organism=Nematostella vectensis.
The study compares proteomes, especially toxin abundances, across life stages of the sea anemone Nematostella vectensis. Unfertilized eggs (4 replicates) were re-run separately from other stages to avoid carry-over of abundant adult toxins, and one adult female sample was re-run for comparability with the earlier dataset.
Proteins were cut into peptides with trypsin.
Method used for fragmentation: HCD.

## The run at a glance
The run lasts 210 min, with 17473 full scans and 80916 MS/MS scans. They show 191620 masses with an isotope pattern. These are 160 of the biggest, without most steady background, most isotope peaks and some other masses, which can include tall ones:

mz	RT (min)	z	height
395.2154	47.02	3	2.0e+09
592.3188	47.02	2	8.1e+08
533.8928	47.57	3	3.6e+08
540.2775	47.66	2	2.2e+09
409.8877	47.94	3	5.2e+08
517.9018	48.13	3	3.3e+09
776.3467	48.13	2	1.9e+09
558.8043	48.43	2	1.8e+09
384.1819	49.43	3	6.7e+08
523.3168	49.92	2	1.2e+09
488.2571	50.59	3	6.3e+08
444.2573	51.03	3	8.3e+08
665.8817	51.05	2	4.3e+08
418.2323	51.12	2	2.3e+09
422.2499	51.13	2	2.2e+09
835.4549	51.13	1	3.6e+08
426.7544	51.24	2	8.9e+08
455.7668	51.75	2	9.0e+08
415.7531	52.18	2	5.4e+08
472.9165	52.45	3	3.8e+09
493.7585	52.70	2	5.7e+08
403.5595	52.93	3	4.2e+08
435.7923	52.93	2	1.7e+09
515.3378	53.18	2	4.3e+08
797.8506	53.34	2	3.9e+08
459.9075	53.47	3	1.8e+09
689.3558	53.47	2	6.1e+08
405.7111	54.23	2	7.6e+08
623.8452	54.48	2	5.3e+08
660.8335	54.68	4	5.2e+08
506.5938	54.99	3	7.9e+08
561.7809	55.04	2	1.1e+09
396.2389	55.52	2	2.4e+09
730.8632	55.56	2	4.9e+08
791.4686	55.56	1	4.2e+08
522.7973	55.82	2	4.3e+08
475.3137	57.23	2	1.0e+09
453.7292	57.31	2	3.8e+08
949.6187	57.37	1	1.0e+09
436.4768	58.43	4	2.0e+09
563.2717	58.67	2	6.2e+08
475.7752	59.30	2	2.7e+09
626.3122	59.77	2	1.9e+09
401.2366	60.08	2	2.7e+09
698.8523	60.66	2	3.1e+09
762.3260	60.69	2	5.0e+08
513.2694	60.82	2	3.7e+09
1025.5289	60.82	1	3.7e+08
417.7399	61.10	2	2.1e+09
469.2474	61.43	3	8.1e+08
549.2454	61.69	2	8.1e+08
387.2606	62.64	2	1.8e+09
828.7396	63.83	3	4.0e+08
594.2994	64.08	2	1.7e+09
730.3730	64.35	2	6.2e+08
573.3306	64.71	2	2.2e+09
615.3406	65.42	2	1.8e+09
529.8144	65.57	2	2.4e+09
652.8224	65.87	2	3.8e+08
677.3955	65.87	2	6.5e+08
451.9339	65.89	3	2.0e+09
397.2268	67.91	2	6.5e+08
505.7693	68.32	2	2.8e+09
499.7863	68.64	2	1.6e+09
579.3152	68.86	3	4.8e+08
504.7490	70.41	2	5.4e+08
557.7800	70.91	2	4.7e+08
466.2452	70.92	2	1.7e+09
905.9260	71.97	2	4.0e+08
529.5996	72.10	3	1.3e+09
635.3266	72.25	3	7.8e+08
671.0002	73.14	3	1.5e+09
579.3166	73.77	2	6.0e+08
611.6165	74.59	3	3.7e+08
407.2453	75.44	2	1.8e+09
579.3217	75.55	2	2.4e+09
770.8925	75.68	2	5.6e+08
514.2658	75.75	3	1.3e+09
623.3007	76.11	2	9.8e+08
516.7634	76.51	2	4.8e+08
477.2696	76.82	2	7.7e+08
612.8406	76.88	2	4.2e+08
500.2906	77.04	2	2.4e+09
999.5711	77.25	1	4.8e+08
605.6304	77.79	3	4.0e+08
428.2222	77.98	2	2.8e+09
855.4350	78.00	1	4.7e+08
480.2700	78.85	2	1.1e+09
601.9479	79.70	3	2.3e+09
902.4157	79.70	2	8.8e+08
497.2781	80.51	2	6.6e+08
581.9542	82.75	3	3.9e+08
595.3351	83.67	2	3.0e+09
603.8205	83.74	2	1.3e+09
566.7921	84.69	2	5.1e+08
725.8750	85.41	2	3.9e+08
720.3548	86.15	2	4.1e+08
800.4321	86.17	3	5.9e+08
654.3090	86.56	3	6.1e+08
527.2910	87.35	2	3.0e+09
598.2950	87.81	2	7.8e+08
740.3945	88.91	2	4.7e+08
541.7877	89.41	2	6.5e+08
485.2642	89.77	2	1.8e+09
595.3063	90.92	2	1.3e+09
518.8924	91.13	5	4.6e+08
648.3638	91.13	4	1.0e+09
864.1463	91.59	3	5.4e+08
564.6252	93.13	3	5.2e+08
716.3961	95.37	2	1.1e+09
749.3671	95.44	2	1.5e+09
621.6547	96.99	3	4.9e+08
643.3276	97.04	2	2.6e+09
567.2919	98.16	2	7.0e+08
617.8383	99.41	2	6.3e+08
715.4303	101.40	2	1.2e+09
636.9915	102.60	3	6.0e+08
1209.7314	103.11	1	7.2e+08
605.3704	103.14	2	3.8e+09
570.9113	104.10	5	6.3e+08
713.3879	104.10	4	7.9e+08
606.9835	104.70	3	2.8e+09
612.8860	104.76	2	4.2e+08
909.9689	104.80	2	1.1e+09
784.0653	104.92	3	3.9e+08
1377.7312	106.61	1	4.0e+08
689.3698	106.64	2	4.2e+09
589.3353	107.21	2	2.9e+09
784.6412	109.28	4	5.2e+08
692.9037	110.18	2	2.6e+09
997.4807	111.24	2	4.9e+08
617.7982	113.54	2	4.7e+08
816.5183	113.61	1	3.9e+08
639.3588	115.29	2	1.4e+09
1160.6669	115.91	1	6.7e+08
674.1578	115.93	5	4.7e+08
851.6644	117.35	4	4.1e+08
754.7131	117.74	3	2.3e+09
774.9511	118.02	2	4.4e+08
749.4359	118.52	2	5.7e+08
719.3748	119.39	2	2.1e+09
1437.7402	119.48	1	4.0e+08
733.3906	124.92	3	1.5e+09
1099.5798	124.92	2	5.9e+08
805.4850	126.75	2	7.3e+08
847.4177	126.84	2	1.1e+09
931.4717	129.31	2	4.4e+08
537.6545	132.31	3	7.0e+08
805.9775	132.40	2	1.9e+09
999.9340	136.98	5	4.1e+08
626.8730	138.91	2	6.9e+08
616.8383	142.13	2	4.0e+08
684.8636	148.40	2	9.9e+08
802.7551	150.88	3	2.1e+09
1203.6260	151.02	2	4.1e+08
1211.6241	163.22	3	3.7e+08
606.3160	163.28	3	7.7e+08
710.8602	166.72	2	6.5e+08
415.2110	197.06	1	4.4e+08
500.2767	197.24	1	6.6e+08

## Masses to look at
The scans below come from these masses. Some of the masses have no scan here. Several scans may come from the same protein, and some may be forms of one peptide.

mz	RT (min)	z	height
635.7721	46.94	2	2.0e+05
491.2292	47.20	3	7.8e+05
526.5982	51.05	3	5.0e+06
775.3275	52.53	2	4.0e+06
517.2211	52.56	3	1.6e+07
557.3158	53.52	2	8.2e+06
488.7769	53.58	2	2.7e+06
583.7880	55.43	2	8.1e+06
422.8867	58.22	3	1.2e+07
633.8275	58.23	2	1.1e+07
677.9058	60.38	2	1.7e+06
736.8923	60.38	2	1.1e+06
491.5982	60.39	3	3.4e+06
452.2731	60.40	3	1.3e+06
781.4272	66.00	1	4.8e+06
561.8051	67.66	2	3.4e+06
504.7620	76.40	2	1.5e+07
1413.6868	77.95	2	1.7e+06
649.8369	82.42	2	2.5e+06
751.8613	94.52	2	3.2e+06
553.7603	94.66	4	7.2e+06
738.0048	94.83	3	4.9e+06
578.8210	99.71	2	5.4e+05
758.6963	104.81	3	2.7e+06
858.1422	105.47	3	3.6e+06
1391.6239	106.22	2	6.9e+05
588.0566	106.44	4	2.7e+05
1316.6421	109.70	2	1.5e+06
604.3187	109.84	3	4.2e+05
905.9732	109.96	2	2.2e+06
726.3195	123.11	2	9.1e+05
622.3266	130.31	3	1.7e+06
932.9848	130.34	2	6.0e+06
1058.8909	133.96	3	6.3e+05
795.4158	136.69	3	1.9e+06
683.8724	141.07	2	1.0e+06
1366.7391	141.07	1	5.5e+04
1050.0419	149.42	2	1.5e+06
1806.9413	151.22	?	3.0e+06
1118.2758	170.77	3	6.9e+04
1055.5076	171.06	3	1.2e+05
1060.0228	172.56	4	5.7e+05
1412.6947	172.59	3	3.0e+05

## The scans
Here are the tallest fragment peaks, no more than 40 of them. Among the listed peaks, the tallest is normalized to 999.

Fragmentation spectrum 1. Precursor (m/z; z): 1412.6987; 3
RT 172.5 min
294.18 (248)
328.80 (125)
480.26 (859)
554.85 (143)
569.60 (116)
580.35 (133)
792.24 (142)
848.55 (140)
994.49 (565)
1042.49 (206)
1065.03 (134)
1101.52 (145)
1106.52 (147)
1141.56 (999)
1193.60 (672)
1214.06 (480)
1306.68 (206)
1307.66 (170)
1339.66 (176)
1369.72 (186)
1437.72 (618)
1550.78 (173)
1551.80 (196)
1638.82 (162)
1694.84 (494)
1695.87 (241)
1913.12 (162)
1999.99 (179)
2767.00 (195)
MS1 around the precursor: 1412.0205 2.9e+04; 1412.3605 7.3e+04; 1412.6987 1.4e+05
Fragment annotation:
294.18,y2+
480.26,y3+
994.49,y8+
1193.60,y10+
1306.68,y11+
1437.72,y12+
1550.78,y13+
1694.84,y15+
1042.49,b9+
1141.56,b10+
1339.66,b12+
1214.06,b22++
Putative peptide: DSVYAQLHQVPTPDMSVEMLNALGSIMLAQGQESIWFK picked at isotope +2
How sure: fairly high, 90%
From: BRO1 domain-containing protein (NEMVEDRAFT_v1g181204, A7RRP2)

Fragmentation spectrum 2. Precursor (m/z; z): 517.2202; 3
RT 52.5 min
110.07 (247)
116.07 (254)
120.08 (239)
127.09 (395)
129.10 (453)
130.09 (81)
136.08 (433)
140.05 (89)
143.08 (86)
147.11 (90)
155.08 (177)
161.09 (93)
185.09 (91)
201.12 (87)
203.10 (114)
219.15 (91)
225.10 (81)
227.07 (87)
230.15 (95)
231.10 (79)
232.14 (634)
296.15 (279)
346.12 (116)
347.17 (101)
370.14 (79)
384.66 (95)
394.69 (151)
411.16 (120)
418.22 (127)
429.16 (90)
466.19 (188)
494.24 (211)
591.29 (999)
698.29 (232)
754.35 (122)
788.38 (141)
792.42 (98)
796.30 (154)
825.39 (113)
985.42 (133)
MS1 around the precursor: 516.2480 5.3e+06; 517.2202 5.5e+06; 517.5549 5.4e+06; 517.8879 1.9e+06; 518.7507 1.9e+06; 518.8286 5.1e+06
Fragment annotation:
232.14,y2+
347.17,y3+
494.24,y4+
591.29,y5+
296.15,y5++
754.35,y6+
825.39,y7+
985.42,y8+
698.29,y12++
155.08,b2+
796.30,b8+
127.09,a2+
225.10,SH internal
411.16,GESH internal
110.07,imm H
120.08,imm F
136.08,imm Y
Putative peptide: GPGESHC(cam)AYPFDGR
How sure: high, 99%
From: Peptidase metallopeptidase domain-containing protein (NEMVEDRAFT_v1g164094, A7RY78)

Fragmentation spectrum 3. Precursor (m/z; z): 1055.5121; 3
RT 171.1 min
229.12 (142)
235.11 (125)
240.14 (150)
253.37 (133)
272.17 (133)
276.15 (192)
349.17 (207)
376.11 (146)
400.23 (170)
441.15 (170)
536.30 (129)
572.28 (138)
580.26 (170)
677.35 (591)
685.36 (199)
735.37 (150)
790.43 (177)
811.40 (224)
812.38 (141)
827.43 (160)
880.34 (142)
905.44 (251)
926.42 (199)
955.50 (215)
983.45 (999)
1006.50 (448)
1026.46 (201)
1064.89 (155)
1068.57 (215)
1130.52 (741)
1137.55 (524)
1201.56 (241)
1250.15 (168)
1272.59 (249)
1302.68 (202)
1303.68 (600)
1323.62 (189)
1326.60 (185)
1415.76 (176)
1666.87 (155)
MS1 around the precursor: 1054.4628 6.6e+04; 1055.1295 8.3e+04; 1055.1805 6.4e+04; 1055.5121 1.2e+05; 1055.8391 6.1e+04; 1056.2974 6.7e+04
Fragment annotation:
349.17,y3+
677.35,y6+
790.43,y7+
1006.50,y9+
1137.55,y10+
1323.62,y11+
229.12,b2+
1026.46,b9+
Putative peptide: DLGKPEQEELVNDIEEWMTDISQLDSK picked at isotope +3
How sure: medium, 75%
Alternative assignments: DLGKPEQEELVN(deam)DIEEWMTDISQLDSK picked at isotope +2 (very low, 10%)
Deamidation and a 13C precursor both add about 1 Da.
From: RNA-polymerase II-associated protein 3-like C-terminal domain-containing protein (NEMVEDRAFT_v1g248100, A7SYL2)

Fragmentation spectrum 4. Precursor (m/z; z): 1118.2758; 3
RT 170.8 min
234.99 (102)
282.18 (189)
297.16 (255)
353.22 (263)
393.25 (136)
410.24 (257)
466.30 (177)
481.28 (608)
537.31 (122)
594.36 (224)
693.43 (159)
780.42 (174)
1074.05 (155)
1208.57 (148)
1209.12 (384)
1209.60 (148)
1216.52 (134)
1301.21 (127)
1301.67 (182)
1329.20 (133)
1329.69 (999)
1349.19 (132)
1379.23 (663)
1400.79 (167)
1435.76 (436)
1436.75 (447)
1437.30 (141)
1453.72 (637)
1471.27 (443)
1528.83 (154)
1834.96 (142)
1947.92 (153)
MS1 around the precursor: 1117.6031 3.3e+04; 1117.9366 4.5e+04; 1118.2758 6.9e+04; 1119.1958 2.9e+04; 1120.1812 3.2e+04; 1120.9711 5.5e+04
Fragment annotation:
393.25,y3+
1209.60,y11+
1453.72,y13+
1329.20,y25++
297.16,b4+
410.24,b5+
481.28,b6+
594.36,b7+
693.43,b8+
1379.23,b28++
282.18,PAI internal
353.22,APAI internal
466.30,PAIAI internal
Putative peptide: GAPAIAIVGALSLAAEIYSKPFASSEELAEFVK picked at isotope +3
How sure: fairly high, 90%
From: Methylthioribose-1-phosphate isomerase (v1g237765, A7RF00)

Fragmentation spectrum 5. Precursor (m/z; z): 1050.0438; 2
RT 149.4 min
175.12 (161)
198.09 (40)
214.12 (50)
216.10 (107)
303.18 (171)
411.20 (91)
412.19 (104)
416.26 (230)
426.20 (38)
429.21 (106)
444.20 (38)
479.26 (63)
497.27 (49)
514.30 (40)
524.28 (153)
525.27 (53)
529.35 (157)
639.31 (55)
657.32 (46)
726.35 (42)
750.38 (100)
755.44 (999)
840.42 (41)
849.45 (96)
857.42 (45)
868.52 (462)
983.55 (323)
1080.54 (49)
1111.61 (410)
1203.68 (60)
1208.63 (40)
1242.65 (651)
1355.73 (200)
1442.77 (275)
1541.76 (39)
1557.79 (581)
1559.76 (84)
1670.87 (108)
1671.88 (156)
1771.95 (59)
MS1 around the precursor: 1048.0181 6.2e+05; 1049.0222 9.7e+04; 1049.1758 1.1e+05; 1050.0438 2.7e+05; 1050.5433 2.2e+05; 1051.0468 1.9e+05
Fragment annotation:
175.12,y1+
303.18,y2+
416.26,y3+
529.35,y4+
755.44,y6+
868.52,y7+
983.55,y8+
1111.61,y9+
1242.65,y10+
1355.73,y11+
1442.77,y12+
1557.79,y13+
1670.87,y14+
214.12,b3+
429.21,b5+
657.32,b7+
411.20,b5-H2O+
412.19,b5-NH3+
524.28,b6-H2O+
525.27,b6-NH3+
639.31,b7-H2O+
726.35,b8-H2O+
840.42,b9-NH3+
198.09,NT-H2O internal
216.10,NT internal
1671.88,y14+ isotope
Putative peptide: GGVNTIDSLMQDLPELLQR
How sure: high, 99%
From: BRO1 domain-containing protein (NEMVEDRAFT_v1g181204, A7RRP2)

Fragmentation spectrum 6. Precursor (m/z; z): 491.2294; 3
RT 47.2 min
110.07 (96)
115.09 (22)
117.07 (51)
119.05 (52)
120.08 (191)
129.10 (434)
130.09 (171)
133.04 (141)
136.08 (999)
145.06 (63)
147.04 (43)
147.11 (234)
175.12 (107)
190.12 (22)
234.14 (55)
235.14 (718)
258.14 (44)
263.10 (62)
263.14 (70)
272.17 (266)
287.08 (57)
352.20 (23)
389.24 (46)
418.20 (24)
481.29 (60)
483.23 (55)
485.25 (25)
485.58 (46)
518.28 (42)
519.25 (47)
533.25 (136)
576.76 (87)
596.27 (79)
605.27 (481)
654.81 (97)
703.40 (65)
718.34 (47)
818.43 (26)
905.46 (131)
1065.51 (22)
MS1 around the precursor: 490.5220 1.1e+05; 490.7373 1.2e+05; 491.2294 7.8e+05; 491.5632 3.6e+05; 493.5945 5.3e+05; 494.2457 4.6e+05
Fragment annotation:
147.11,y1+
389.24,y3+
518.28,y4+
703.40,y6+
352.20,y6++
818.43,y7+
905.46,y8+
1065.51,y9+
533.25,y9++
576.76,y10++
605.27,y11++
654.81,y12++
263.14,b2+
129.10,y1-H2O+
130.09,y1-NH3+
258.14,y2-H2O+
596.27,y11-H2O++
235.14,a2+
117.07,GS-CO internal
145.06,GS internal
133.04,imm C(cam)
136.08,imm Y
Putative peptide: YVGSC(cam)SDGKELEK
How sure: high, 99%
From: RNA-polymerase II-associated protein 3-like C-terminal domain-containing protein (NEMVEDRAFT_v1g248100, A7SYL2)

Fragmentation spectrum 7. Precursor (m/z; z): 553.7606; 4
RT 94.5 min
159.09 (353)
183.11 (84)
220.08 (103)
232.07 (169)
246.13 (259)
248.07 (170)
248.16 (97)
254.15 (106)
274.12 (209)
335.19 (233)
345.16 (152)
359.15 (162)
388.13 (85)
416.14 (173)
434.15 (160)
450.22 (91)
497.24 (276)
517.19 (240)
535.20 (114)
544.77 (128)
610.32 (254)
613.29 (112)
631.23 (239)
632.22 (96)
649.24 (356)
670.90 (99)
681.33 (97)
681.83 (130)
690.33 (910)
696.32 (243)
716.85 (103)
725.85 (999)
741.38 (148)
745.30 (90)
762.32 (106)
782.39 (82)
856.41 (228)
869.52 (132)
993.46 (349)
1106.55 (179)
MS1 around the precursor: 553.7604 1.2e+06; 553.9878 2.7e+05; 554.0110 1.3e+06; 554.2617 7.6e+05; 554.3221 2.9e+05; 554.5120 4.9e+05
Fragment annotation:
248.16,y2+
335.19,y3+
450.22,y4+
741.38,y6+
856.41,y7+
993.46,y8+
497.24,y8++
1106.55,y9+
610.32,y10++
690.33,y11++
725.85,y12++
782.39,y13++
248.07,b2+
434.15,b3+
535.20,b4+
649.24,b5+
762.32,b6+
544.77,y9-H2O++
681.33,y11-H2O++
681.83,y11-NH3++
716.85,y12-H2O++
416.14,b3-H2O+
517.19,b4-H2O+
631.23,b5-H2O+
745.30,b6-NH3+
220.08,a2+
232.07,AC(cam) internal
246.13,C(cam)L-CO internal
274.12,C(cam)L internal
345.16,IAC(cam) internal
Putative peptide: C(cam)SWTNIAC(cam)LLHDKYDSTK
How sure: high, 99%
From: Peptidase A1 domain-containing protein (NEMVEDRAFT_v1g81470, A7RH56)

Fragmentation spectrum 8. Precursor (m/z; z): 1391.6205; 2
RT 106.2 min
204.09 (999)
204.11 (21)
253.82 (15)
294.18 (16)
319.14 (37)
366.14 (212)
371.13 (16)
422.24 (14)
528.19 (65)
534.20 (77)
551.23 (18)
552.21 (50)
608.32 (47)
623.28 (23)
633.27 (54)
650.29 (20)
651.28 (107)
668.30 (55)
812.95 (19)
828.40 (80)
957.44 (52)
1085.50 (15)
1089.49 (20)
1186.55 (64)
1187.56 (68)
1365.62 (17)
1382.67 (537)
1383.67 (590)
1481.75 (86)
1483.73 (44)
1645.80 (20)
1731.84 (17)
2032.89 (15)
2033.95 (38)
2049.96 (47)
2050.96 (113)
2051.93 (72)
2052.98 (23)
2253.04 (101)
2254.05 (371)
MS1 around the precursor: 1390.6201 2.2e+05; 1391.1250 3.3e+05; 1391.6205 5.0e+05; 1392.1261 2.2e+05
Fragment annotation:
294.18,y2+
422.24,y3+
608.32,y4+
828.40,y6+
957.44,y7+
1085.50,y8+
1186.55,y9+
1382.67,y11+
1481.75,y12+
1731.84,y14+
319.14,b3+
668.30,b6+
551.23,b5-H2O+
552.21,b5-NH3+
650.29,b6-H2O+
651.28,b6-NH3+
204.09,HexNAc
366.14,HexHexNAc
528.19,Hex2HexNAc
2049.96,Y0+
2253.04,Y1+
1187.56,y9+ isotope
1383.67,y11+ isotope
2050.96,Y0+ isotope
2254.05,Y1+ isotope
Putative peptide: GN(HexNAc2Hex2)FSYVPVTQEGYWQFK picked at isotope +2
How sure: fairly high, 90%
From: Peptidase A1 domain-containing protein (NEMVEDRAFT_v1g81470, A7RH56)

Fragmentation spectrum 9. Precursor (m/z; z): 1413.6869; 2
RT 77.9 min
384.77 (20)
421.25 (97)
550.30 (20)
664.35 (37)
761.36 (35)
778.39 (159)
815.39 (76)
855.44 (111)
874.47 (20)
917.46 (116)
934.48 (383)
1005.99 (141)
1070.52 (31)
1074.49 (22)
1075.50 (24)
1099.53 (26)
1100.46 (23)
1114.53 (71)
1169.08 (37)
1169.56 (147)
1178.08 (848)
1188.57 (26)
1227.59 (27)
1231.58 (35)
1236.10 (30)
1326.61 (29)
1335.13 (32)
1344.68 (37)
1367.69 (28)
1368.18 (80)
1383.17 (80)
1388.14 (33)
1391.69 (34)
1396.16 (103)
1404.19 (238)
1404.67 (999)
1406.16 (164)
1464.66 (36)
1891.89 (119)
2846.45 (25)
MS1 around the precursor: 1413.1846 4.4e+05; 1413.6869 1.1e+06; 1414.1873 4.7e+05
Fragment annotation: nothing assigned
Putative peptide: no confident match

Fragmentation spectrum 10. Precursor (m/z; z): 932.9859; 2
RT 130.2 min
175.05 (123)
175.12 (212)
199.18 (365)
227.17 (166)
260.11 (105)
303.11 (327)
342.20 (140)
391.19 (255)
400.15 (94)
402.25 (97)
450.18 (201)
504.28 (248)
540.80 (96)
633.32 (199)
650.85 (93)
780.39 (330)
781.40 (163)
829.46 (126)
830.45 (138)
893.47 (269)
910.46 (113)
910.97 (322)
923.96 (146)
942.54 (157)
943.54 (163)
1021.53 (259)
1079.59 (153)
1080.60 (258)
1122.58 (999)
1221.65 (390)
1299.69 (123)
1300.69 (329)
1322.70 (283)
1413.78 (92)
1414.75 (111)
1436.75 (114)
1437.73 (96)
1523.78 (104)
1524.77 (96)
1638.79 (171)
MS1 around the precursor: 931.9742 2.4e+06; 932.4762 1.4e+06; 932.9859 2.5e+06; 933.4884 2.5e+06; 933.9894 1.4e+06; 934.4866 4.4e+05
Fragment annotation:
175.12,y1+
391.19,y3+
504.28,y4+
633.32,y5+
780.39,y6+
893.47,y7+
1021.53,y8+
1122.58,y9+
1221.65,y10+
1322.70,y11+
1436.75,y12+
1638.79,y14+
227.17,b2+
342.20,b3+
199.18,a2+
Putative peptide: LLDSNTVTQLFELSER
How sure: high, 99%
From: Proteasome subunit alpha type (NEMVEDRAFT_v1g238636, A7RIX7)

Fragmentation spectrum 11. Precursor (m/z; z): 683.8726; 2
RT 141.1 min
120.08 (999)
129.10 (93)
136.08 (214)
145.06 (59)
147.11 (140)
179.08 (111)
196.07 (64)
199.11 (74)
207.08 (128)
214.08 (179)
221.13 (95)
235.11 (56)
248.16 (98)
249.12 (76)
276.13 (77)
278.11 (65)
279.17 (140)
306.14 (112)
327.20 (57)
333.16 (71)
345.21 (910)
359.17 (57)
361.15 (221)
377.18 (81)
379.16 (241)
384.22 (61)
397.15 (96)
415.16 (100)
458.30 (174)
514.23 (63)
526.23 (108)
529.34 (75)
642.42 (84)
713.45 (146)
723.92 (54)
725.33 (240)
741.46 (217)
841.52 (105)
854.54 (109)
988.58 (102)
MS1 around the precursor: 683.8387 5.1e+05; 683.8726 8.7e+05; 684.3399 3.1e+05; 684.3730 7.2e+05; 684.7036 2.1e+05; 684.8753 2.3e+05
Fragment annotation:
147.11,y1+
248.16,y2+
345.21,y3+
458.30,y4+
529.34,y5+
642.42,y6+
713.45,y7+
841.52,y8+
988.58,y9+
145.06,b1+
379.16,b3+
526.23,b4+
725.33,b6+
129.10,y1-H2O+
327.20,y3-H2O+
214.08,b2-H2O+
361.15,b3-H2O+
199.11,PT internal
235.11,SF internal
276.13,FQ internal
384.22,QALA internal
120.08,imm F
Putative peptide: (carb)-TSFFQALAIPTK
How sure: fairly high, 90%
From: 60S acidic ribosomal protein P0 (NEMVEDRAFT_v1g237425, A7SQ36)

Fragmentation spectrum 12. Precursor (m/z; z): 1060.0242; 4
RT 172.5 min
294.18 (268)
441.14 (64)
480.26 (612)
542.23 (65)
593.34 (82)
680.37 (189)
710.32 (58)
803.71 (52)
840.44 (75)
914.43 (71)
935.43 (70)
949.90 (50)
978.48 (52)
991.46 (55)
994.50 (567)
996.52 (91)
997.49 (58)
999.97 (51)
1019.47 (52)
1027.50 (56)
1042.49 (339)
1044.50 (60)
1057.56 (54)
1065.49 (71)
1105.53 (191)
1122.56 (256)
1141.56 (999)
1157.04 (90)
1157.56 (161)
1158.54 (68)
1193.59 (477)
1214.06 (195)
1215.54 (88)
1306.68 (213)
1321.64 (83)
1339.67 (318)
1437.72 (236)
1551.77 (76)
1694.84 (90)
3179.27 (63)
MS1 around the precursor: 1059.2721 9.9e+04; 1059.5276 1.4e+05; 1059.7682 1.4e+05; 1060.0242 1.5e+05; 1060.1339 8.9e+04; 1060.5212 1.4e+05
Fragment annotation:
294.18,y2+
480.26,y3+
593.34,y4+
680.37,y5+
994.50,y8+
1122.56,y9+
1193.59,y10+
1306.68,y11+
1437.72,y12+
1694.84,y15+
914.43,b8+
1042.49,b9+
1141.56,b10+
1339.67,b12+
1551.77,b14+
1214.06,b22++
1105.53,y9-NH3+
1321.64,b12-H2O+
542.23,PTPDM internal
Putative peptide: DSVYAQLHQVPTPDMSVEMLNALGSIMLAQGQESIWFK picked at isotope +3
How sure: fairly high, 90%
From: BRO1 domain-containing protein (NEMVEDRAFT_v1g181204, A7RRP2)

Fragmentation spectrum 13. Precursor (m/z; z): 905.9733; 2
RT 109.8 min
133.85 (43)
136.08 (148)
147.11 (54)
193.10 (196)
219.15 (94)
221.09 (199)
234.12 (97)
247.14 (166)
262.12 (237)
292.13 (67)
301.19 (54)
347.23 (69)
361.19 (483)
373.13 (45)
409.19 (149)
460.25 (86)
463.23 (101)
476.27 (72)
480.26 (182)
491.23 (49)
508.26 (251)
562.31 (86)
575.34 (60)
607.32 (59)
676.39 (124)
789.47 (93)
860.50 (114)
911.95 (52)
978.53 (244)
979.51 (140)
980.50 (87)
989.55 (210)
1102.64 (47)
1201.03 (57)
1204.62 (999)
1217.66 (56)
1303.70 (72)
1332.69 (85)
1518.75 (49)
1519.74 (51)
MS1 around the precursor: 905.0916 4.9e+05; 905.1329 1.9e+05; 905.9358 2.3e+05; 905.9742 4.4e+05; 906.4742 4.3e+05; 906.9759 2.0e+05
Fragment annotation:
147.11,y1+
978.53,y9+
1204.62,y11+
1303.70,y12+
247.14,b2+
361.19,b3+
508.26,b4+
607.32,b5+
491.23,b4-NH3+
219.15,a2+
480.26,a4+
234.12,FN-CO internal
262.12,FN internal
409.19,FNF internal
136.08,imm Y
Putative peptide: VFNFVPEPNSGLSYIK
How sure: fairly high, 90%
From: Sodium/potassium-transporting ATPase subunit beta (NEMVEDRAFT_v1g237547, A7SVE8)

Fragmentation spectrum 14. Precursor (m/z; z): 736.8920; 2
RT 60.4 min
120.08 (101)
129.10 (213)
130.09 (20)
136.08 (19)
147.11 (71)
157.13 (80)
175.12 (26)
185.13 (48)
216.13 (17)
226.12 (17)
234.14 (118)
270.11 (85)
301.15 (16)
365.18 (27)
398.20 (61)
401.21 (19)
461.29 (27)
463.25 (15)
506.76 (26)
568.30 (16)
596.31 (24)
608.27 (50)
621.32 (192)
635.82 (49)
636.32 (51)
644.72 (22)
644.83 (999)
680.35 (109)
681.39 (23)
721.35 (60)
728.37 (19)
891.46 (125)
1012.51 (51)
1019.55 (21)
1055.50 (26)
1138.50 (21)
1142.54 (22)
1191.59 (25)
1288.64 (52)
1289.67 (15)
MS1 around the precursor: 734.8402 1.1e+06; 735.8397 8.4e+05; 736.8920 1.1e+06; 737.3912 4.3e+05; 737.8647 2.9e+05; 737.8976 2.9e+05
Fragment annotation:
147.11,y1+
234.14,y2+
365.18,y3+
608.27,y5+
721.35,y6+
891.46,y8+
1019.55,y9+
1191.59,y11+
596.31,y11++
1288.64,y12+
644.83,y12++
680.35,y13++
185.13,b2+
129.10,y1-H2O+
130.09,y1-NH3+
216.13,y2-H2O+
635.82,y12-H2O++
636.32,y12-NH3++
157.13,a2+
728.37,p-NH3++
226.12,APG internal
270.11,PGD internal
301.15,GDK internal
398.20,PGDK internal
Putative peptide: LAPGDKGIINEMSK
How sure: high, 99%
From: Peptidyl-prolyl cis-trans isomerase D (NEMVEDRAFT_v1g103092, A7S3C4)

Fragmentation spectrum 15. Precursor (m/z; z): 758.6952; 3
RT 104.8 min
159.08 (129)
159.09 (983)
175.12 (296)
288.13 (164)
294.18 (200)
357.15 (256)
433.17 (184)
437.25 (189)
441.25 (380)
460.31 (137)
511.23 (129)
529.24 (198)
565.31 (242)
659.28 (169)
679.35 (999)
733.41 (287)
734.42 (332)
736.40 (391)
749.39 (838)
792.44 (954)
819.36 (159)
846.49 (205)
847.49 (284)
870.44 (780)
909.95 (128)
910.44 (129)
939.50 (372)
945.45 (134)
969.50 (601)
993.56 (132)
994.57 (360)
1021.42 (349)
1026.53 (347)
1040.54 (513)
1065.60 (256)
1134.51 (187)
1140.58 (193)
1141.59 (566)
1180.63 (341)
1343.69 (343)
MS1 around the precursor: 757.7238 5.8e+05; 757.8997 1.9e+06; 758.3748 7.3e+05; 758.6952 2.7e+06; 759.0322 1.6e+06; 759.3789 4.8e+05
Fragment annotation:
175.12,y1+
437.25,y3+
565.31,y4+
679.35,y5+
792.44,y6+
939.50,y7+
1026.53,y8+
1140.58,y9+
159.08,b2+
819.36,b8+
1021.42,b10+
1134.51,b11+
659.28,b13-H2O++
Putative peptide: ASSYSSHVSDINSFLNQYVR
How sure: high, 99%
From: Sodium/potassium-transporting ATPase subunit beta (NEMVEDRAFT_v1g237547, A7SVE8)

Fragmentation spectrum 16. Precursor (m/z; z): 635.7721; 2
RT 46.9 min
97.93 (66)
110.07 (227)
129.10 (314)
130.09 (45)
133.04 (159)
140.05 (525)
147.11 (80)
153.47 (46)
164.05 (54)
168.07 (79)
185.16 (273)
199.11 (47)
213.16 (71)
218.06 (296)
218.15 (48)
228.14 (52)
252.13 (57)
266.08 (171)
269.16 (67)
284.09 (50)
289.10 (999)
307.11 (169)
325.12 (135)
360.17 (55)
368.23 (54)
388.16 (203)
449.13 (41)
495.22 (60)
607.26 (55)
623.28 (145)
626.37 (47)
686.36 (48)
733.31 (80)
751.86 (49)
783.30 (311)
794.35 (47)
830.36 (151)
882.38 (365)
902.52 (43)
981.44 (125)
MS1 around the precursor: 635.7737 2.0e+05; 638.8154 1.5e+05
Fragment annotation:
147.11,y1+
495.22,y4+
623.28,y6+
783.30,y7+
882.38,y8+
981.44,y9+
218.06,b2+
289.10,b3+
388.16,b4+
129.10,y1-H2O+
130.09,y1-NH3+
133.04,a1+
360.17,a4+
228.14,GAV internal
449.13,C(cam)GAC(cam) internal
Putative peptide: C(cam)GAVVC(cam)GAC(cam)STK picked at isotope +1
How sure: high, 99%
From: Pleckstrin homology domain-containing family F member 2 (NEMVEDRAFT_v1g229912, A7SCW3)

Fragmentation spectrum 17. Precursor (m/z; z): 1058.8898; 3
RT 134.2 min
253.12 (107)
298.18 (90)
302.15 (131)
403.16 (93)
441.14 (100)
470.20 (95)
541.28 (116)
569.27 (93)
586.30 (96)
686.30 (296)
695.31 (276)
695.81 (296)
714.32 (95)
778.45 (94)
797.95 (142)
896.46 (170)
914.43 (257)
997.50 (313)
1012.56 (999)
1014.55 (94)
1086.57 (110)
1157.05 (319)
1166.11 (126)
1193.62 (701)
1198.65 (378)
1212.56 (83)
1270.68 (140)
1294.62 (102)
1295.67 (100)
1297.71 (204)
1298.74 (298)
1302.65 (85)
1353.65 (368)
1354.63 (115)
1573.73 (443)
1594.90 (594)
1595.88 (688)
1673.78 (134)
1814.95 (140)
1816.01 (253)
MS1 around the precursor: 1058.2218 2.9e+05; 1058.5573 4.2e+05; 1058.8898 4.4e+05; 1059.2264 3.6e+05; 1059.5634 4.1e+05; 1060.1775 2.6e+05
Fragment annotation:
778.45,y7+
1012.56,y9+
1198.65,y11+
1594.90,y15+
797.95,y15++
302.15,b3+
586.30,b6+
470.20,b5-NH3+
569.27,b6-NH3+
298.18,PTV internal
403.16,C(cam)LE internal
Putative peptide: MGIANVASVC(cam)LEIGYPTVVSVPHSIINGFK picked at isotope +2
How sure: fairly high, 90%
From: 60S acidic ribosomal protein P0 (NEMVEDRAFT_v1g237425, A7SQ36)

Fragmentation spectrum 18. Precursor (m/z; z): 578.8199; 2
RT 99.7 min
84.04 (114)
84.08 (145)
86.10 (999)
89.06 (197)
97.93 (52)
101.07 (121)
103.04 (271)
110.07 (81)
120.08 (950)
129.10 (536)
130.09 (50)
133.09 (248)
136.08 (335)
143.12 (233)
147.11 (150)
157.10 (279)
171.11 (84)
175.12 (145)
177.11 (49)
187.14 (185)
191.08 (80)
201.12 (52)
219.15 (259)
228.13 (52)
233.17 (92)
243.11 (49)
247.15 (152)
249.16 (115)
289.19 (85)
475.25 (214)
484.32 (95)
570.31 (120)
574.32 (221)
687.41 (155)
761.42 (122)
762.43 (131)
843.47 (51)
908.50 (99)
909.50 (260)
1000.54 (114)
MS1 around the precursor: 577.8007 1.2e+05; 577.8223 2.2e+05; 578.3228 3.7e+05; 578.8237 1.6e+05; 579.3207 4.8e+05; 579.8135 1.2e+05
Fragment annotation:
147.11,y1+
289.19,y3+
475.25,y5+
574.32,y6+
687.41,y7+
1000.54,y10+
157.10,b1+
228.13,b2+
130.09,y1-NH3+
201.12,y2-NH3+
129.10,a1+
570.31,p-NH3++
84.04,imm E-H2O
84.08,imm K-NH3
86.10,imm L/I
101.07,imm Q
Putative peptide: (carb)-LANQLVGEAAK
How sure: fairly high, 90%
From: BRO1 domain-containing protein (NEMVEDRAFT_v1g181204, A7RRP2)

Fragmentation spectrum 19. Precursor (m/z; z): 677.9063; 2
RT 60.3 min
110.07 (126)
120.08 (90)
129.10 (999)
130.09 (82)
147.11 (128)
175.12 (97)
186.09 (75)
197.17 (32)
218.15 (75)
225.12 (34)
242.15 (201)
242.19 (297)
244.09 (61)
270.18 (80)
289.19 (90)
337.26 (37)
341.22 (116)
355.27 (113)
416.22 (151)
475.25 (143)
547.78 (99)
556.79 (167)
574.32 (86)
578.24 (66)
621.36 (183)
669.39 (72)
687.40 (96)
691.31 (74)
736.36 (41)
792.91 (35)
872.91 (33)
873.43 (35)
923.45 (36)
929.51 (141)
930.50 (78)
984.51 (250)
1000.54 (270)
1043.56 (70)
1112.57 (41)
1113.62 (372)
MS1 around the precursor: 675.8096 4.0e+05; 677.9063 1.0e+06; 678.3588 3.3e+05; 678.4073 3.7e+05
Against scan 18, the neutral mass is about 198.17 Da heavier. The peaks in common include that scan's y1+, y3+, y5+, y6+, y7+ and y10+. Moved by the same mass: scan 18's b1+ to 355.27 (b3+ here).
Fragment annotation:
147.11,y1+
218.15,y2+
289.19,y3+
475.25,y5+
574.32,y6+
687.40,y7+
929.51,y9+
1000.54,y10+
1113.62,y11+
621.36,y12++
242.19,b2+
355.27,b3+
129.10,y1-H2O+
130.09,y1-NH3+
337.26,b3-H2O+
669.39,p-NH3++
186.09,AN internal
242.15,QL internal
270.18,LVG internal
341.22,QLV internal
Putative peptide: LKLANQLVGEAAK
How sure: high, 99%
From: BRO1 domain-containing protein (NEMVEDRAFT_v1g181204, A7RRP2)

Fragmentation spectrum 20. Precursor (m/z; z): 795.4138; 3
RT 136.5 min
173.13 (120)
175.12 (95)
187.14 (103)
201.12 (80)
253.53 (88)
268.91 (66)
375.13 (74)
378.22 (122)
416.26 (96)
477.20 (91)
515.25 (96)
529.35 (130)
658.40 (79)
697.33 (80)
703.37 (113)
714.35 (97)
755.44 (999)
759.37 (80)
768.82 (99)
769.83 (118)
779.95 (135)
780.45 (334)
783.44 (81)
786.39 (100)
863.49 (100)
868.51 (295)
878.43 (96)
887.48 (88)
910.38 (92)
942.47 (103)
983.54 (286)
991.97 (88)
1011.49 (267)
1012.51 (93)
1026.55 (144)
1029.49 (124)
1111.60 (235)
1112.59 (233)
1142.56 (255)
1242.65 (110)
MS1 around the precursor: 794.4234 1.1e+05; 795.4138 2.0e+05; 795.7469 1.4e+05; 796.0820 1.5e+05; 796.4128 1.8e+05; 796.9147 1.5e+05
Against scan 5, this peptide measures about 285.15 Da heavier. Recurring here: that scan's y1+, y3+, y4+, y6+, y7+, y8+, y9+ and y10+. Shifted by that mass: that scan's b5+ to 714.35 (b7+ here), b7+ to 942.47 (b9+ here).
Fragment annotation:
175.12,y1+
416.26,y3+
529.35,y4+
658.40,y5+
755.44,y6+
378.22,y6++
868.51,y7+
983.54,y8+
1111.60,y9+
1242.65,y10+
714.35,b7+
942.47,b9+
1029.49,b10+
515.25,b10++
1142.56,b11+
1012.51,y18-H2O++
697.33,b7-NH3+
1011.49,b10-H2O+
173.13,SL-CO internal
201.12,SL internal
375.13,MQD internal
Putative peptide: ERGGVNTIDSLMQDLPELLQR
How sure: high, 99%
From: BRO1 domain-containing protein (NEMVEDRAFT_v1g181204, A7RRP2)

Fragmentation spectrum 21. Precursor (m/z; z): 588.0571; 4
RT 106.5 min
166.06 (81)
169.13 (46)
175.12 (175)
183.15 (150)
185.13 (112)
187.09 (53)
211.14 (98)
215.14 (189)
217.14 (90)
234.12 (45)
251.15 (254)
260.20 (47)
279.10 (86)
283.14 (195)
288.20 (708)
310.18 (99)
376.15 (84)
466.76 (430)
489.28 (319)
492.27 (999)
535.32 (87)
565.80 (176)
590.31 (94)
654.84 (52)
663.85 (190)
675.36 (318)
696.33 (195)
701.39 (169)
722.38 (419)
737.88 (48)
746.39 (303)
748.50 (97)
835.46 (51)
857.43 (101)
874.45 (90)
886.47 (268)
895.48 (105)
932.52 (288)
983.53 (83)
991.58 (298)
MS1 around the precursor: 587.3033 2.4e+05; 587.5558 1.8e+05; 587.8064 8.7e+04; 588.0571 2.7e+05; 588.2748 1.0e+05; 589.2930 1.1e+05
Fragment annotation:
175.12,y1+
489.28,y4+
675.36,y5+
746.39,y6+
874.45,y7+
251.15,b2+
590.31,b10++
663.85,b11++
857.43,y7-NH3+
654.84,b11-H2O++
376.15,PYD internal
Putative peptide: IHLNKPTPYDFFQAWNTVR picked at isotope +2
How sure: fairly high, 90%
From: RNA-polymerase II-associated protein 3-like C-terminal domain-containing protein (NEMVEDRAFT_v1g248100, A7SYL2)

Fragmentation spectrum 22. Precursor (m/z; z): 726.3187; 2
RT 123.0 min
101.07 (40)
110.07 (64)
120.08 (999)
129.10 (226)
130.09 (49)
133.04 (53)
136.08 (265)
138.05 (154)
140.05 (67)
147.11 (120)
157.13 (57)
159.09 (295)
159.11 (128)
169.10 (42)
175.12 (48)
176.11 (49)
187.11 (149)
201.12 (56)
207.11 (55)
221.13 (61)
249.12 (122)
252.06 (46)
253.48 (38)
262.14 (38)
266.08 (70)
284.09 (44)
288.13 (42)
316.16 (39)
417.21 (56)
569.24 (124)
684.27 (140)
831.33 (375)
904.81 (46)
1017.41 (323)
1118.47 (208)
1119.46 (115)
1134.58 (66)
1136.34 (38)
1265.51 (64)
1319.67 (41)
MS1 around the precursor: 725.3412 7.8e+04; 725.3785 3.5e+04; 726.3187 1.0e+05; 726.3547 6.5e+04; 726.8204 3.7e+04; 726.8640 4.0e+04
Fragment annotation:
147.11,y1+
262.14,y2+
569.24,y4+
684.27,y5+
831.33,y6+
1017.41,y7+
187.11,b2+
129.10,y1-H2O+
130.09,y1-NH3+
169.10,b2-H2O+
316.16,b3-H2O+
417.21,b4-H2O+
159.11,a2+
221.13,FT-CO internal
249.12,FT internal
288.13,TW internal
120.08,imm F
133.04,imm C(cam)
159.09,imm W
Putative peptide: VSFTWFDC(cam)FDK
How sure: high, 99%
From: BRO1 domain-containing protein (NEMVEDRAFT_v1g181204, A7RRP2)

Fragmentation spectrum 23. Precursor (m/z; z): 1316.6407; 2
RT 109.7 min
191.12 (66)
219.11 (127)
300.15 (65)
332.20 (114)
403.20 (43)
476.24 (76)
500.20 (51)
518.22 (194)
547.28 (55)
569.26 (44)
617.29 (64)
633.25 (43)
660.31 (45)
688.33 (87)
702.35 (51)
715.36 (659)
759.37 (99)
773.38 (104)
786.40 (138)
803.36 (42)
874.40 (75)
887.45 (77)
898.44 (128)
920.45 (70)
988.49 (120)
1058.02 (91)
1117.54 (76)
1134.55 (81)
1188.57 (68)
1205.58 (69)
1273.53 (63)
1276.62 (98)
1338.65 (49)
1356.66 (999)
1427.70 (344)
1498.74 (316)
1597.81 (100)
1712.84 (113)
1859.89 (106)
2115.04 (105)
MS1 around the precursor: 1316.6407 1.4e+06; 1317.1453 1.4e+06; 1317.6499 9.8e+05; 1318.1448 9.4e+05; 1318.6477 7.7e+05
Fragment annotation: nothing assigned
Putative peptide: unassigned

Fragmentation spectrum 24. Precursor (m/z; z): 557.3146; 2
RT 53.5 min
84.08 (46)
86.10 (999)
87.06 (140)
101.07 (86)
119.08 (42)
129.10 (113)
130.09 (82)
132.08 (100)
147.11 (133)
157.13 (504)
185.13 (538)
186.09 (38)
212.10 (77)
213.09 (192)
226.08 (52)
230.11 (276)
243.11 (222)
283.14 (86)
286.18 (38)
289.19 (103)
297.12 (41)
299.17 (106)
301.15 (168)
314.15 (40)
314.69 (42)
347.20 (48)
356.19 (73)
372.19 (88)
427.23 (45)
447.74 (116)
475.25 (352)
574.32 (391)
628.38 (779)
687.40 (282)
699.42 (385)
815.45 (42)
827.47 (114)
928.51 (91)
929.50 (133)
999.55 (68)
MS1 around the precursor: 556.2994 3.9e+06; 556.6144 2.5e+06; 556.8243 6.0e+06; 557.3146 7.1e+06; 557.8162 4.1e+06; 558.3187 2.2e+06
Compared with scan 18, the neutral mass is about 43.01 Da lighter. Shared peaks include that scan's y1+, y3+, y5+, y6+ and y7+. Moved by the same mass: that scan's b2+ to 185.13.
Fragment annotation:
147.11,y1+
289.19,y3+
475.25,y5+
574.32,y6+
687.40,y7+
929.50,y9+
185.13,b2+
299.17,b3+
427.23,b4+
129.10,y1-H2O+
130.09,y1-NH3+
157.13,a2+
186.09,AN internal
243.11,NQ internal
314.15,ANQ internal
356.19,NQL internal
84.08,imm K-NH3
86.10,imm L/I
87.06,imm N
101.07,imm Q
Putative peptide: LANQLVGEAAK
How sure: high, 99%
From: BRO1 domain-containing protein (NEMVEDRAFT_v1g181204, A7RRP2)

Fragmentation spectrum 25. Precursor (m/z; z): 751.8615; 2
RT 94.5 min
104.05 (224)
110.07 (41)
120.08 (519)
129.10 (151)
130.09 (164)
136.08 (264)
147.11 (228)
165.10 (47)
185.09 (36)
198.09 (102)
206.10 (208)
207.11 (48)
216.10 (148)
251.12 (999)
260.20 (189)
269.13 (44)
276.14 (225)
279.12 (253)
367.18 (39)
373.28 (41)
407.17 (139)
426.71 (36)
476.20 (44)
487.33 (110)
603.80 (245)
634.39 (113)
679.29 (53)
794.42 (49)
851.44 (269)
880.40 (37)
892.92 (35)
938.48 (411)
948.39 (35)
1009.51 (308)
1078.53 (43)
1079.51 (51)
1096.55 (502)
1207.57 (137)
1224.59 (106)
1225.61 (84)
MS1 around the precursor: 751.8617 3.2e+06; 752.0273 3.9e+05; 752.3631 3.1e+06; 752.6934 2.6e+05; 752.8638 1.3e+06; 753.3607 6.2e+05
Fragment annotation:
147.11,y1+
260.20,y2+
373.28,y3+
487.33,y4+
634.39,y5+
794.42,y6+
851.44,y7+
938.48,y8+
1009.51,y9+
1096.55,y10+
279.12,b2+
407.17,b3+
129.10,y1-H2O+
130.09,y1-NH3+
1078.53,y10-H2O+
1207.57,y11-NH3+
603.80,y11-H2O++
476.20,b4-H2O+
251.12,a2+
198.09,QS-H2O internal
216.10,QS internal
276.14,FQ internal
104.05,imm M
120.08,imm F
Putative peptide: MFQSASGC(cam)FNLLK
How sure: high, 99%
From: BRO1 domain-containing protein (NEMVEDRAFT_v1g181204, A7RRP2)

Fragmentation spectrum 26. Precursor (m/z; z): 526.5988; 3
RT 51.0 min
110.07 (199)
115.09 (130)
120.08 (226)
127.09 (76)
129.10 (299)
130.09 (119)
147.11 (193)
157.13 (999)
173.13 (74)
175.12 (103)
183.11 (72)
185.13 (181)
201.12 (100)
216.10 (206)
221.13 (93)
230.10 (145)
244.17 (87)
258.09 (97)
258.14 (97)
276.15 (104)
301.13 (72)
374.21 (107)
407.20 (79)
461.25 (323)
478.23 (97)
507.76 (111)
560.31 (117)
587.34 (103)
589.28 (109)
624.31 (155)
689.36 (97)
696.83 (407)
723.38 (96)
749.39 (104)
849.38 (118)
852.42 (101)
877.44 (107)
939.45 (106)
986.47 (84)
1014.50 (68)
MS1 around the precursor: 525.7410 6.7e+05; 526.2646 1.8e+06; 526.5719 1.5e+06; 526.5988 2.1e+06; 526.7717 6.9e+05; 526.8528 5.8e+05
Fragment annotation:
147.11,y1+
276.15,y2+
407.20,y3+
478.23,y4+
749.39,y7+
877.44,y8+
1014.50,y9+
507.76,y9++
589.28,y10++
696.83,y12++
185.13,b2+
129.10,y1-H2O+
130.09,y1-NH3+
258.14,y2-H2O+
157.13,a2+
244.17,a3+
173.13,IS-CO internal
183.11,IS-H2O internal
201.12,IS internal
216.10,SQ internal
301.13,YH internal
110.07,imm H
Putative peptide: AISQYHQATVAMEK picked at isotope +1
How sure: high, 99%
From: BRO1 domain-containing protein (NEMVEDRAFT_v1g181204, A7RRP2)

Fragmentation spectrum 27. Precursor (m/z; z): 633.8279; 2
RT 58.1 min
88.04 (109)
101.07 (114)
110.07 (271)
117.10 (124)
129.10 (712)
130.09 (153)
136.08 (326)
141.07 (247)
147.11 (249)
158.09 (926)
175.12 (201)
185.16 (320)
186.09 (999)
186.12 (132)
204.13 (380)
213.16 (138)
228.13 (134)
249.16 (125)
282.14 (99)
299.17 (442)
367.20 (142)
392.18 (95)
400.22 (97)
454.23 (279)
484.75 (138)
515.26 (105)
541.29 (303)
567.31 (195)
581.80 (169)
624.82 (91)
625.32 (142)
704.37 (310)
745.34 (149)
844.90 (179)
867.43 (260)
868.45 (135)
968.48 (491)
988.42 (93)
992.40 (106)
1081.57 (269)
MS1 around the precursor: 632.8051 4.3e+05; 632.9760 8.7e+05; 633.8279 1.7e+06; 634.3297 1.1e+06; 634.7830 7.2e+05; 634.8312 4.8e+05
Fragment annotation:
147.11,y1+
204.13,y2+
367.20,y3+
454.23,y4+
567.31,y5+
704.37,y6+
867.43,y7+
968.48,y8+
484.75,y8++
1081.57,y9+
541.29,y9++
186.09,b2+
299.17,b3+
400.22,b4+
129.10,y1-H2O+
130.09,y1-NH3+
186.12,y2-H2O+
282.14,b3-NH3+
158.09,a2+
624.82,p-H2O++
625.32,p-NH3++
515.26,LTYH internal
110.07,imm H
136.08,imm Y
Putative peptide: NALTYHLSYGK
How sure: high, 99%
From: Peptidase metallopeptidase domain-containing protein (NEMVEDRAFT_v1g164094, A7RY78)

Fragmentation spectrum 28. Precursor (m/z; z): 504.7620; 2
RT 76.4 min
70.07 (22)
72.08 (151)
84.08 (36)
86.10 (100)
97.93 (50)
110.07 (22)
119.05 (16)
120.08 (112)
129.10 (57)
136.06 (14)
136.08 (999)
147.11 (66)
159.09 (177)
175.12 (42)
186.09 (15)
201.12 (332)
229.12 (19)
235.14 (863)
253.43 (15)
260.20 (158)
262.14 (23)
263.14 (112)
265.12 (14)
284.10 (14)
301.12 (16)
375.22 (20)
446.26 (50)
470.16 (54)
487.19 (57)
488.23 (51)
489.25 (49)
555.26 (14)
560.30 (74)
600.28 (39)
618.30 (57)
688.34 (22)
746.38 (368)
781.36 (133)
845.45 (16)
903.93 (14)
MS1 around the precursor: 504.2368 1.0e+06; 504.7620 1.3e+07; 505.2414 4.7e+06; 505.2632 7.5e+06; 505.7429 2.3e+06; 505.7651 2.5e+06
Fragment annotation:
147.11,y1+
260.20,y2+
375.22,y3+
446.26,y4+
560.30,y5+
746.38,y6+
845.45,y7+
263.14,b2+
129.10,y1-H2O+
235.14,a2+
186.09,NA internal
201.12,DL-CO internal
229.12,DL internal
487.19,WNAD internal
72.08,imm V
84.08,imm K-NH3
86.10,imm L/I
136.08,imm Y
159.09,imm W
Putative peptide: YVWNADLK
How sure: high, 99%
From: Peptidase metallopeptidase domain-containing protein (NEMVEDRAFT_v1g164094, A7RY78)

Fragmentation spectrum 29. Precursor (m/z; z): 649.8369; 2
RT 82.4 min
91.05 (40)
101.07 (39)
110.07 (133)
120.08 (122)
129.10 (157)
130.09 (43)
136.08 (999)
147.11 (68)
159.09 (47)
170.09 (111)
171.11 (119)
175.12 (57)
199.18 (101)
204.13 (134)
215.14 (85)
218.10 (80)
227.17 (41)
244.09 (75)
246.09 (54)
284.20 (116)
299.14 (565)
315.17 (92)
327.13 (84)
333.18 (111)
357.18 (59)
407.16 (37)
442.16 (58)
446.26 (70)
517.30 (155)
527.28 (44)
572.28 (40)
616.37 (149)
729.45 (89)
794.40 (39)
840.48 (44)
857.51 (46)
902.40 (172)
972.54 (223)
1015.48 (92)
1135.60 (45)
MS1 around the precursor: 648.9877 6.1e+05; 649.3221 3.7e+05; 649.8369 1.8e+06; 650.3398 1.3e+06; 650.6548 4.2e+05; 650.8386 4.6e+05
Fragment annotation:
147.11,y1+
204.13,y2+
333.18,y3+
446.26,y4+
517.30,y5+
616.37,y6+
729.45,y7+
857.51,y8+
972.54,y9+
1135.60,y10+
327.13,b2+
442.16,b3+
129.10,y1-H2O+
130.09,y1-NH3+
315.17,y3-H2O+
840.48,y8-NH3+
299.14,a2+
171.11,VA internal
244.09,DQ internal
284.20,LVA internal
357.18,DQL internal
407.16,YDQ internal
101.07,imm Q
136.08,imm Y
Putative peptide: YYDQLVAIEGK
How sure: high, 99%
From: BRO1 domain-containing protein (NEMVEDRAFT_v1g181204, A7RRP2)

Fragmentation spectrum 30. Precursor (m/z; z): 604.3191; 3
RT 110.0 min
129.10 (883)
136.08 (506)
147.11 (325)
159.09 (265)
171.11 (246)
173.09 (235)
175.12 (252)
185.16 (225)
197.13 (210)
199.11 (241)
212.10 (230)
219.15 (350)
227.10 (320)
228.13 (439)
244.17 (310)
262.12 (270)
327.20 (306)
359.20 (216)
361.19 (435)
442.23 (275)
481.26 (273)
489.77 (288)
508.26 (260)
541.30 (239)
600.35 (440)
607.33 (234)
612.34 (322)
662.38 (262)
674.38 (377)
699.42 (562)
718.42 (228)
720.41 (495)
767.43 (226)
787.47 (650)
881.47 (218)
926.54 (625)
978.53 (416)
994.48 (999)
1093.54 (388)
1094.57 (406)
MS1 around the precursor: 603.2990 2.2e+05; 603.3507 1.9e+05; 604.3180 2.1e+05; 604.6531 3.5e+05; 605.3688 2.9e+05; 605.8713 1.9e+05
Same neutral mass as scan 13, at another charge and at about the same time. Recurring here: that scan's b3+, b4+, b5+, y1+ and y9+.
Fragment annotation:
147.11,y1+
767.43,y7+
881.47,y8+
978.53,y9+
489.77,y9++
361.19,b3+
508.26,b4+
607.33,b5+
129.10,y1-H2O+
481.26,y9-NH3++
219.15,a2+
136.08,imm Y
Putative peptide: VFNFVPEPNSGLSYIK
How sure: fairly high, 90%
From: Sodium/potassium-transporting ATPase subunit beta (NEMVEDRAFT_v1g237547, A7SVE8)

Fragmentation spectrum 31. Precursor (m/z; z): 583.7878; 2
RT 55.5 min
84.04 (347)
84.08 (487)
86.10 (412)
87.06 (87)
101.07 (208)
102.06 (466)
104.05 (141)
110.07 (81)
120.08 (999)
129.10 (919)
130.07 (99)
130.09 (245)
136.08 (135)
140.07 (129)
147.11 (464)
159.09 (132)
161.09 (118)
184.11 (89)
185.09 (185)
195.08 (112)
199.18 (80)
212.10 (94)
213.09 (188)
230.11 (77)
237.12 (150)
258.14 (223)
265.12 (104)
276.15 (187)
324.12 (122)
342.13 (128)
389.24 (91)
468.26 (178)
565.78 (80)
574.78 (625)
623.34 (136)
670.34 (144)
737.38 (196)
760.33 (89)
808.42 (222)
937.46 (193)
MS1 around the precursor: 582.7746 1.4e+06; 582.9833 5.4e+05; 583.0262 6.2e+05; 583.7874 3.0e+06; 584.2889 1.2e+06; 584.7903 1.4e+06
Fragment annotation:
147.11,y1+
276.15,y2+
389.24,y3+
623.34,y5+
737.38,y6+
808.42,y7+
937.46,y8+
230.11,b2+
129.10,y1-H2O+
130.09,y1-NH3+
258.14,y2-H2O+
212.10,b2-H2O+
213.09,b2-NH3+
342.13,b3-NH3+
760.33,b7-H2O+
101.07,a1+
574.78,p-H2O++
84.04,imm E-H2O
84.08,imm K-NH3
86.10,imm L/I
87.06,imm N
102.06,imm E
120.08,imm F
Putative peptide: QTEANSFLEK
How sure: high, 99%
From: Proteasome subunit alpha type (NEMVEDRAFT_v1g238636, A7RIX7)

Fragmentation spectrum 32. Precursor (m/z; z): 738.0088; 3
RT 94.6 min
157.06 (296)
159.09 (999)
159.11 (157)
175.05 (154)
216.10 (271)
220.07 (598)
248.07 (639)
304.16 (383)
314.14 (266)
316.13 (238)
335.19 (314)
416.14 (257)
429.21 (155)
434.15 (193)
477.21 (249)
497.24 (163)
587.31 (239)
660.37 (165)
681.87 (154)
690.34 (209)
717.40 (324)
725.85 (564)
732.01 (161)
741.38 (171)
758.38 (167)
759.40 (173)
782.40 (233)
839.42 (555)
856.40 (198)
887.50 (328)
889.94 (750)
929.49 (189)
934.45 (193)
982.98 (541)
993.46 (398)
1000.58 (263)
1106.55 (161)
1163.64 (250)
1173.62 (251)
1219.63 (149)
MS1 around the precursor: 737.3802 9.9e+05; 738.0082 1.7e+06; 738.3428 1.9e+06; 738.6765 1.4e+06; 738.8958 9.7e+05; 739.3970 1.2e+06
Same neutral mass as scan 7, in a different charge state and at about the same time. Recurring here: that scan's y6+, y7+, y8+, y8++, y9+, y11++, y12++ and y13++.
Fragment annotation:
335.19,y3+
741.38,y6+
856.40,y7+
993.46,y8+
497.24,y8++
1106.55,y9+
1219.63,y10+
690.34,y11++
725.85,y12++
782.40,y13++
839.42,y14++
889.94,y15++
982.98,y16++
248.07,b2+
434.15,b3+
159.09,y3-H2O++
416.14,b3-H2O+
220.07,a2+
732.01,p-H2O+++
216.10,TN internal
Putative peptide: C(cam)SWTNIAC(cam)LLHDKYDSTK
How sure: high, 99%
From: Peptidase A1 domain-containing protein (NEMVEDRAFT_v1g81470, A7RH56)

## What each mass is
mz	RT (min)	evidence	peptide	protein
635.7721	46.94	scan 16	C(cam)GAVVC(cam)GAC(cam)STK picked at isotope +1	Pleckstrin homology domain-containing family F member 2 (A7SCW3)
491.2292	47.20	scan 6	YVGSC(cam)SDGKELEK	RNA-polymerase II-associated protein 3-like C-terminal domain-containing protein (A7SYL2)
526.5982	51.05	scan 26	AISQYHQATVAMEK picked at isotope +1	BRO1 domain-containing protein (A7RRP2)
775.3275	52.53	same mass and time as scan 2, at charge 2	GPGESHC(cam)AYPFDGR	Peptidase metallopeptidase domain-containing protein (A7RY78)
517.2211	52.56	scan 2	GPGESHC(cam)AYPFDGR	Peptidase metallopeptidase domain-containing protein (A7RY78)
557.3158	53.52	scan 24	LANQLVGEAAK	BRO1 domain-containing protein (A7RRP2)
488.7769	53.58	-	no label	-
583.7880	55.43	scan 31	QTEANSFLEK	Proteasome subunit alpha type (A7RIX7)
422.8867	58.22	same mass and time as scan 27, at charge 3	NALTYHLSYGK	Peptidase metallopeptidase domain-containing protein (A7RY78)
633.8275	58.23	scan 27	NALTYHLSYGK	Peptidase metallopeptidase domain-containing protein (A7RY78)
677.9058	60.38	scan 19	LKLANQLVGEAAK	BRO1 domain-containing protein (A7RRP2)
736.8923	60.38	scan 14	LAPGDKGIINEMSK	Peptidyl-prolyl cis-trans isomerase D (A7S3C4)
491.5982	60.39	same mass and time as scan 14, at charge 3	LAPGDKGIINEMSK	Peptidyl-prolyl cis-trans isomerase D (A7S3C4)
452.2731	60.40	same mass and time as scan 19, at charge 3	LKLANQLVGEAAK	BRO1 domain-containing protein (A7RRP2)
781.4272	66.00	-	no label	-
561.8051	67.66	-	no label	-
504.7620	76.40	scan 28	YVWNADLK	Peptidase metallopeptidase domain-containing protein (A7RY78)
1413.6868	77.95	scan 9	no label	-
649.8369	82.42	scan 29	YYDQLVAIEGK	BRO1 domain-containing protein (A7RRP2)
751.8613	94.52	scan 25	MFQSASGC(cam)FNLLK	BRO1 domain-containing protein (A7RRP2)
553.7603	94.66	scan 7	C(cam)SWTNIAC(cam)LLHDKYDSTK	Peptidase A1 domain-containing protein (A7RH56)
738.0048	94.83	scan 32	C(cam)SWTNIAC(cam)LLHDKYDSTK	Peptidase A1 domain-containing protein (A7RH56)
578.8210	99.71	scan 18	(carb)-LANQLVGEAAK	BRO1 domain-containing protein (A7RRP2)
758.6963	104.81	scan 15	ASSYSSHVSDINSFLNQYVR	Sodium/potassium-transporting ATPase subunit beta (A7SVE8)
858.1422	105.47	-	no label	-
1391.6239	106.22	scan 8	GN(HexNAc2Hex2)FSYVPVTQEGYWQFK picked at isotope +2	Peptidase A1 domain-containing protein (A7RH56)
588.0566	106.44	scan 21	IHLNKPTPYDFFQAWNTVR picked at isotope +2	RNA-polymerase II-associated protein 3-like C-terminal domain-containing protein (A7SYL2)
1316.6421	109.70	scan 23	no label	-
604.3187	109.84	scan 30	VFNFVPEPNSGLSYIK	Sodium/potassium-transporting ATPase subunit beta (A7SVE8)
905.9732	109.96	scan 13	VFNFVPEPNSGLSYIK	Sodium/potassium-transporting ATPase subunit beta (A7SVE8)
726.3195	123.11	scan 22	VSFTWFDC(cam)FDK	BRO1 domain-containing protein (A7RRP2)
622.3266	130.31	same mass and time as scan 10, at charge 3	LLDSNTVTQLFELSER	Proteasome subunit alpha type (A7RIX7)
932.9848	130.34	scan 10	LLDSNTVTQLFELSER	Proteasome subunit alpha type (A7RIX7)
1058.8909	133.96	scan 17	MGIANVASVC(cam)LEIGYPTVVSVPHSIINGFK picked at isotope +2	60S acidic ribosomal protein P0 (A7SQ36)
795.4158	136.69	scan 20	ERGGVNTIDSLMQDLPELLQR	BRO1 domain-containing protein (A7RRP2)
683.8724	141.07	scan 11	(carb)-TSFFQALAIPTK	60S acidic ribosomal protein P0 (A7SQ36)
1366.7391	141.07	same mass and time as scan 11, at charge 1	(carb)-TSFFQALAIPTK	60S acidic ribosomal protein P0 (A7SQ36)
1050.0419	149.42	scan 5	GGVNTIDSLMQDLPELLQR	BRO1 domain-containing protein (A7RRP2)
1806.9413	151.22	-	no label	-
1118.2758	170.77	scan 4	GAPAIAIVGALSLAAEIYSKPFASSEELAEFVK picked at isotope +3	v1g237765
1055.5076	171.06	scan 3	DLGKPEQEELVNDIEEWMTDISQLDSK picked at isotope +3 (uncertain)	RNA-polymerase II-associated protein 3-like C-terminal domain-containing protein (A7SYL2)
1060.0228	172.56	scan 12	DSVYAQLHQVPTPDMSVEMLNALGSIMLAQGQESIWFK picked at isotope +3	BRO1 domain-containing protein (A7RRP2)
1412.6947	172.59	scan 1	DSVYAQLHQVPTPDMSVEMLNALGSIMLAQGQESIWFK picked at isotope +2	BRO1 domain-containing protein (A7RRP2)

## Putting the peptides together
- Scans 1, 5, 12, 18, 19, 20, 22, 24, 25, 26 and 29: 9 peptides of BRO1 domain-containing protein (NEMVEDRAFT_v1g181204, A7RRP2). These scans cover residues 69-79, 89-99, 149-199, 254-267, 277-289 and 426-446 of its 851 residues.
- Scans 2, 27 and 28: 3 peptides of Peptidase metallopeptidase domain-containing protein (NEMVEDRAFT_v1g164094, A7RY78). These scans cover residues 103-113, 144-151 and 161-174 of its 260 residues.
- Scans 3, 6 and 21: 3 peptides of RNA-polymerase II-associated protein 3-like C-terminal domain-containing protein (NEMVEDRAFT_v1g248100, A7SYL2). These scans cover residues 23-35, 80-106 and 961-979 of its 1090 residues.
- Scans 7, 8 and 32: 2 peptides of Peptidase A1 domain-containing protein (NEMVEDRAFT_v1g81470, A7RH56). These scans cover residues 82-99 and 218-234 of its 370 residues.
- Scans 10 and 31: 2 peptides of Proteasome subunit alpha type (NEMVEDRAFT_v1g238636, A7RIX7). These scans cover residues 60-75 and 172-181 of its 246 residues.
- Scans 11 and 17: 2 peptides of 60S acidic ribosomal protein P0 (NEMVEDRAFT_v1g237425, A7SQ36). These scans cover residues 135-146 and 217-246 of its 313 residues.
- Scans 13, 15 and 30: 2 peptides of Sodium/potassium-transporting ATPase subunit beta (NEMVEDRAFT_v1g237547, A7SVE8). These scans cover residues 108-127 and 192-207 of its 294 residues.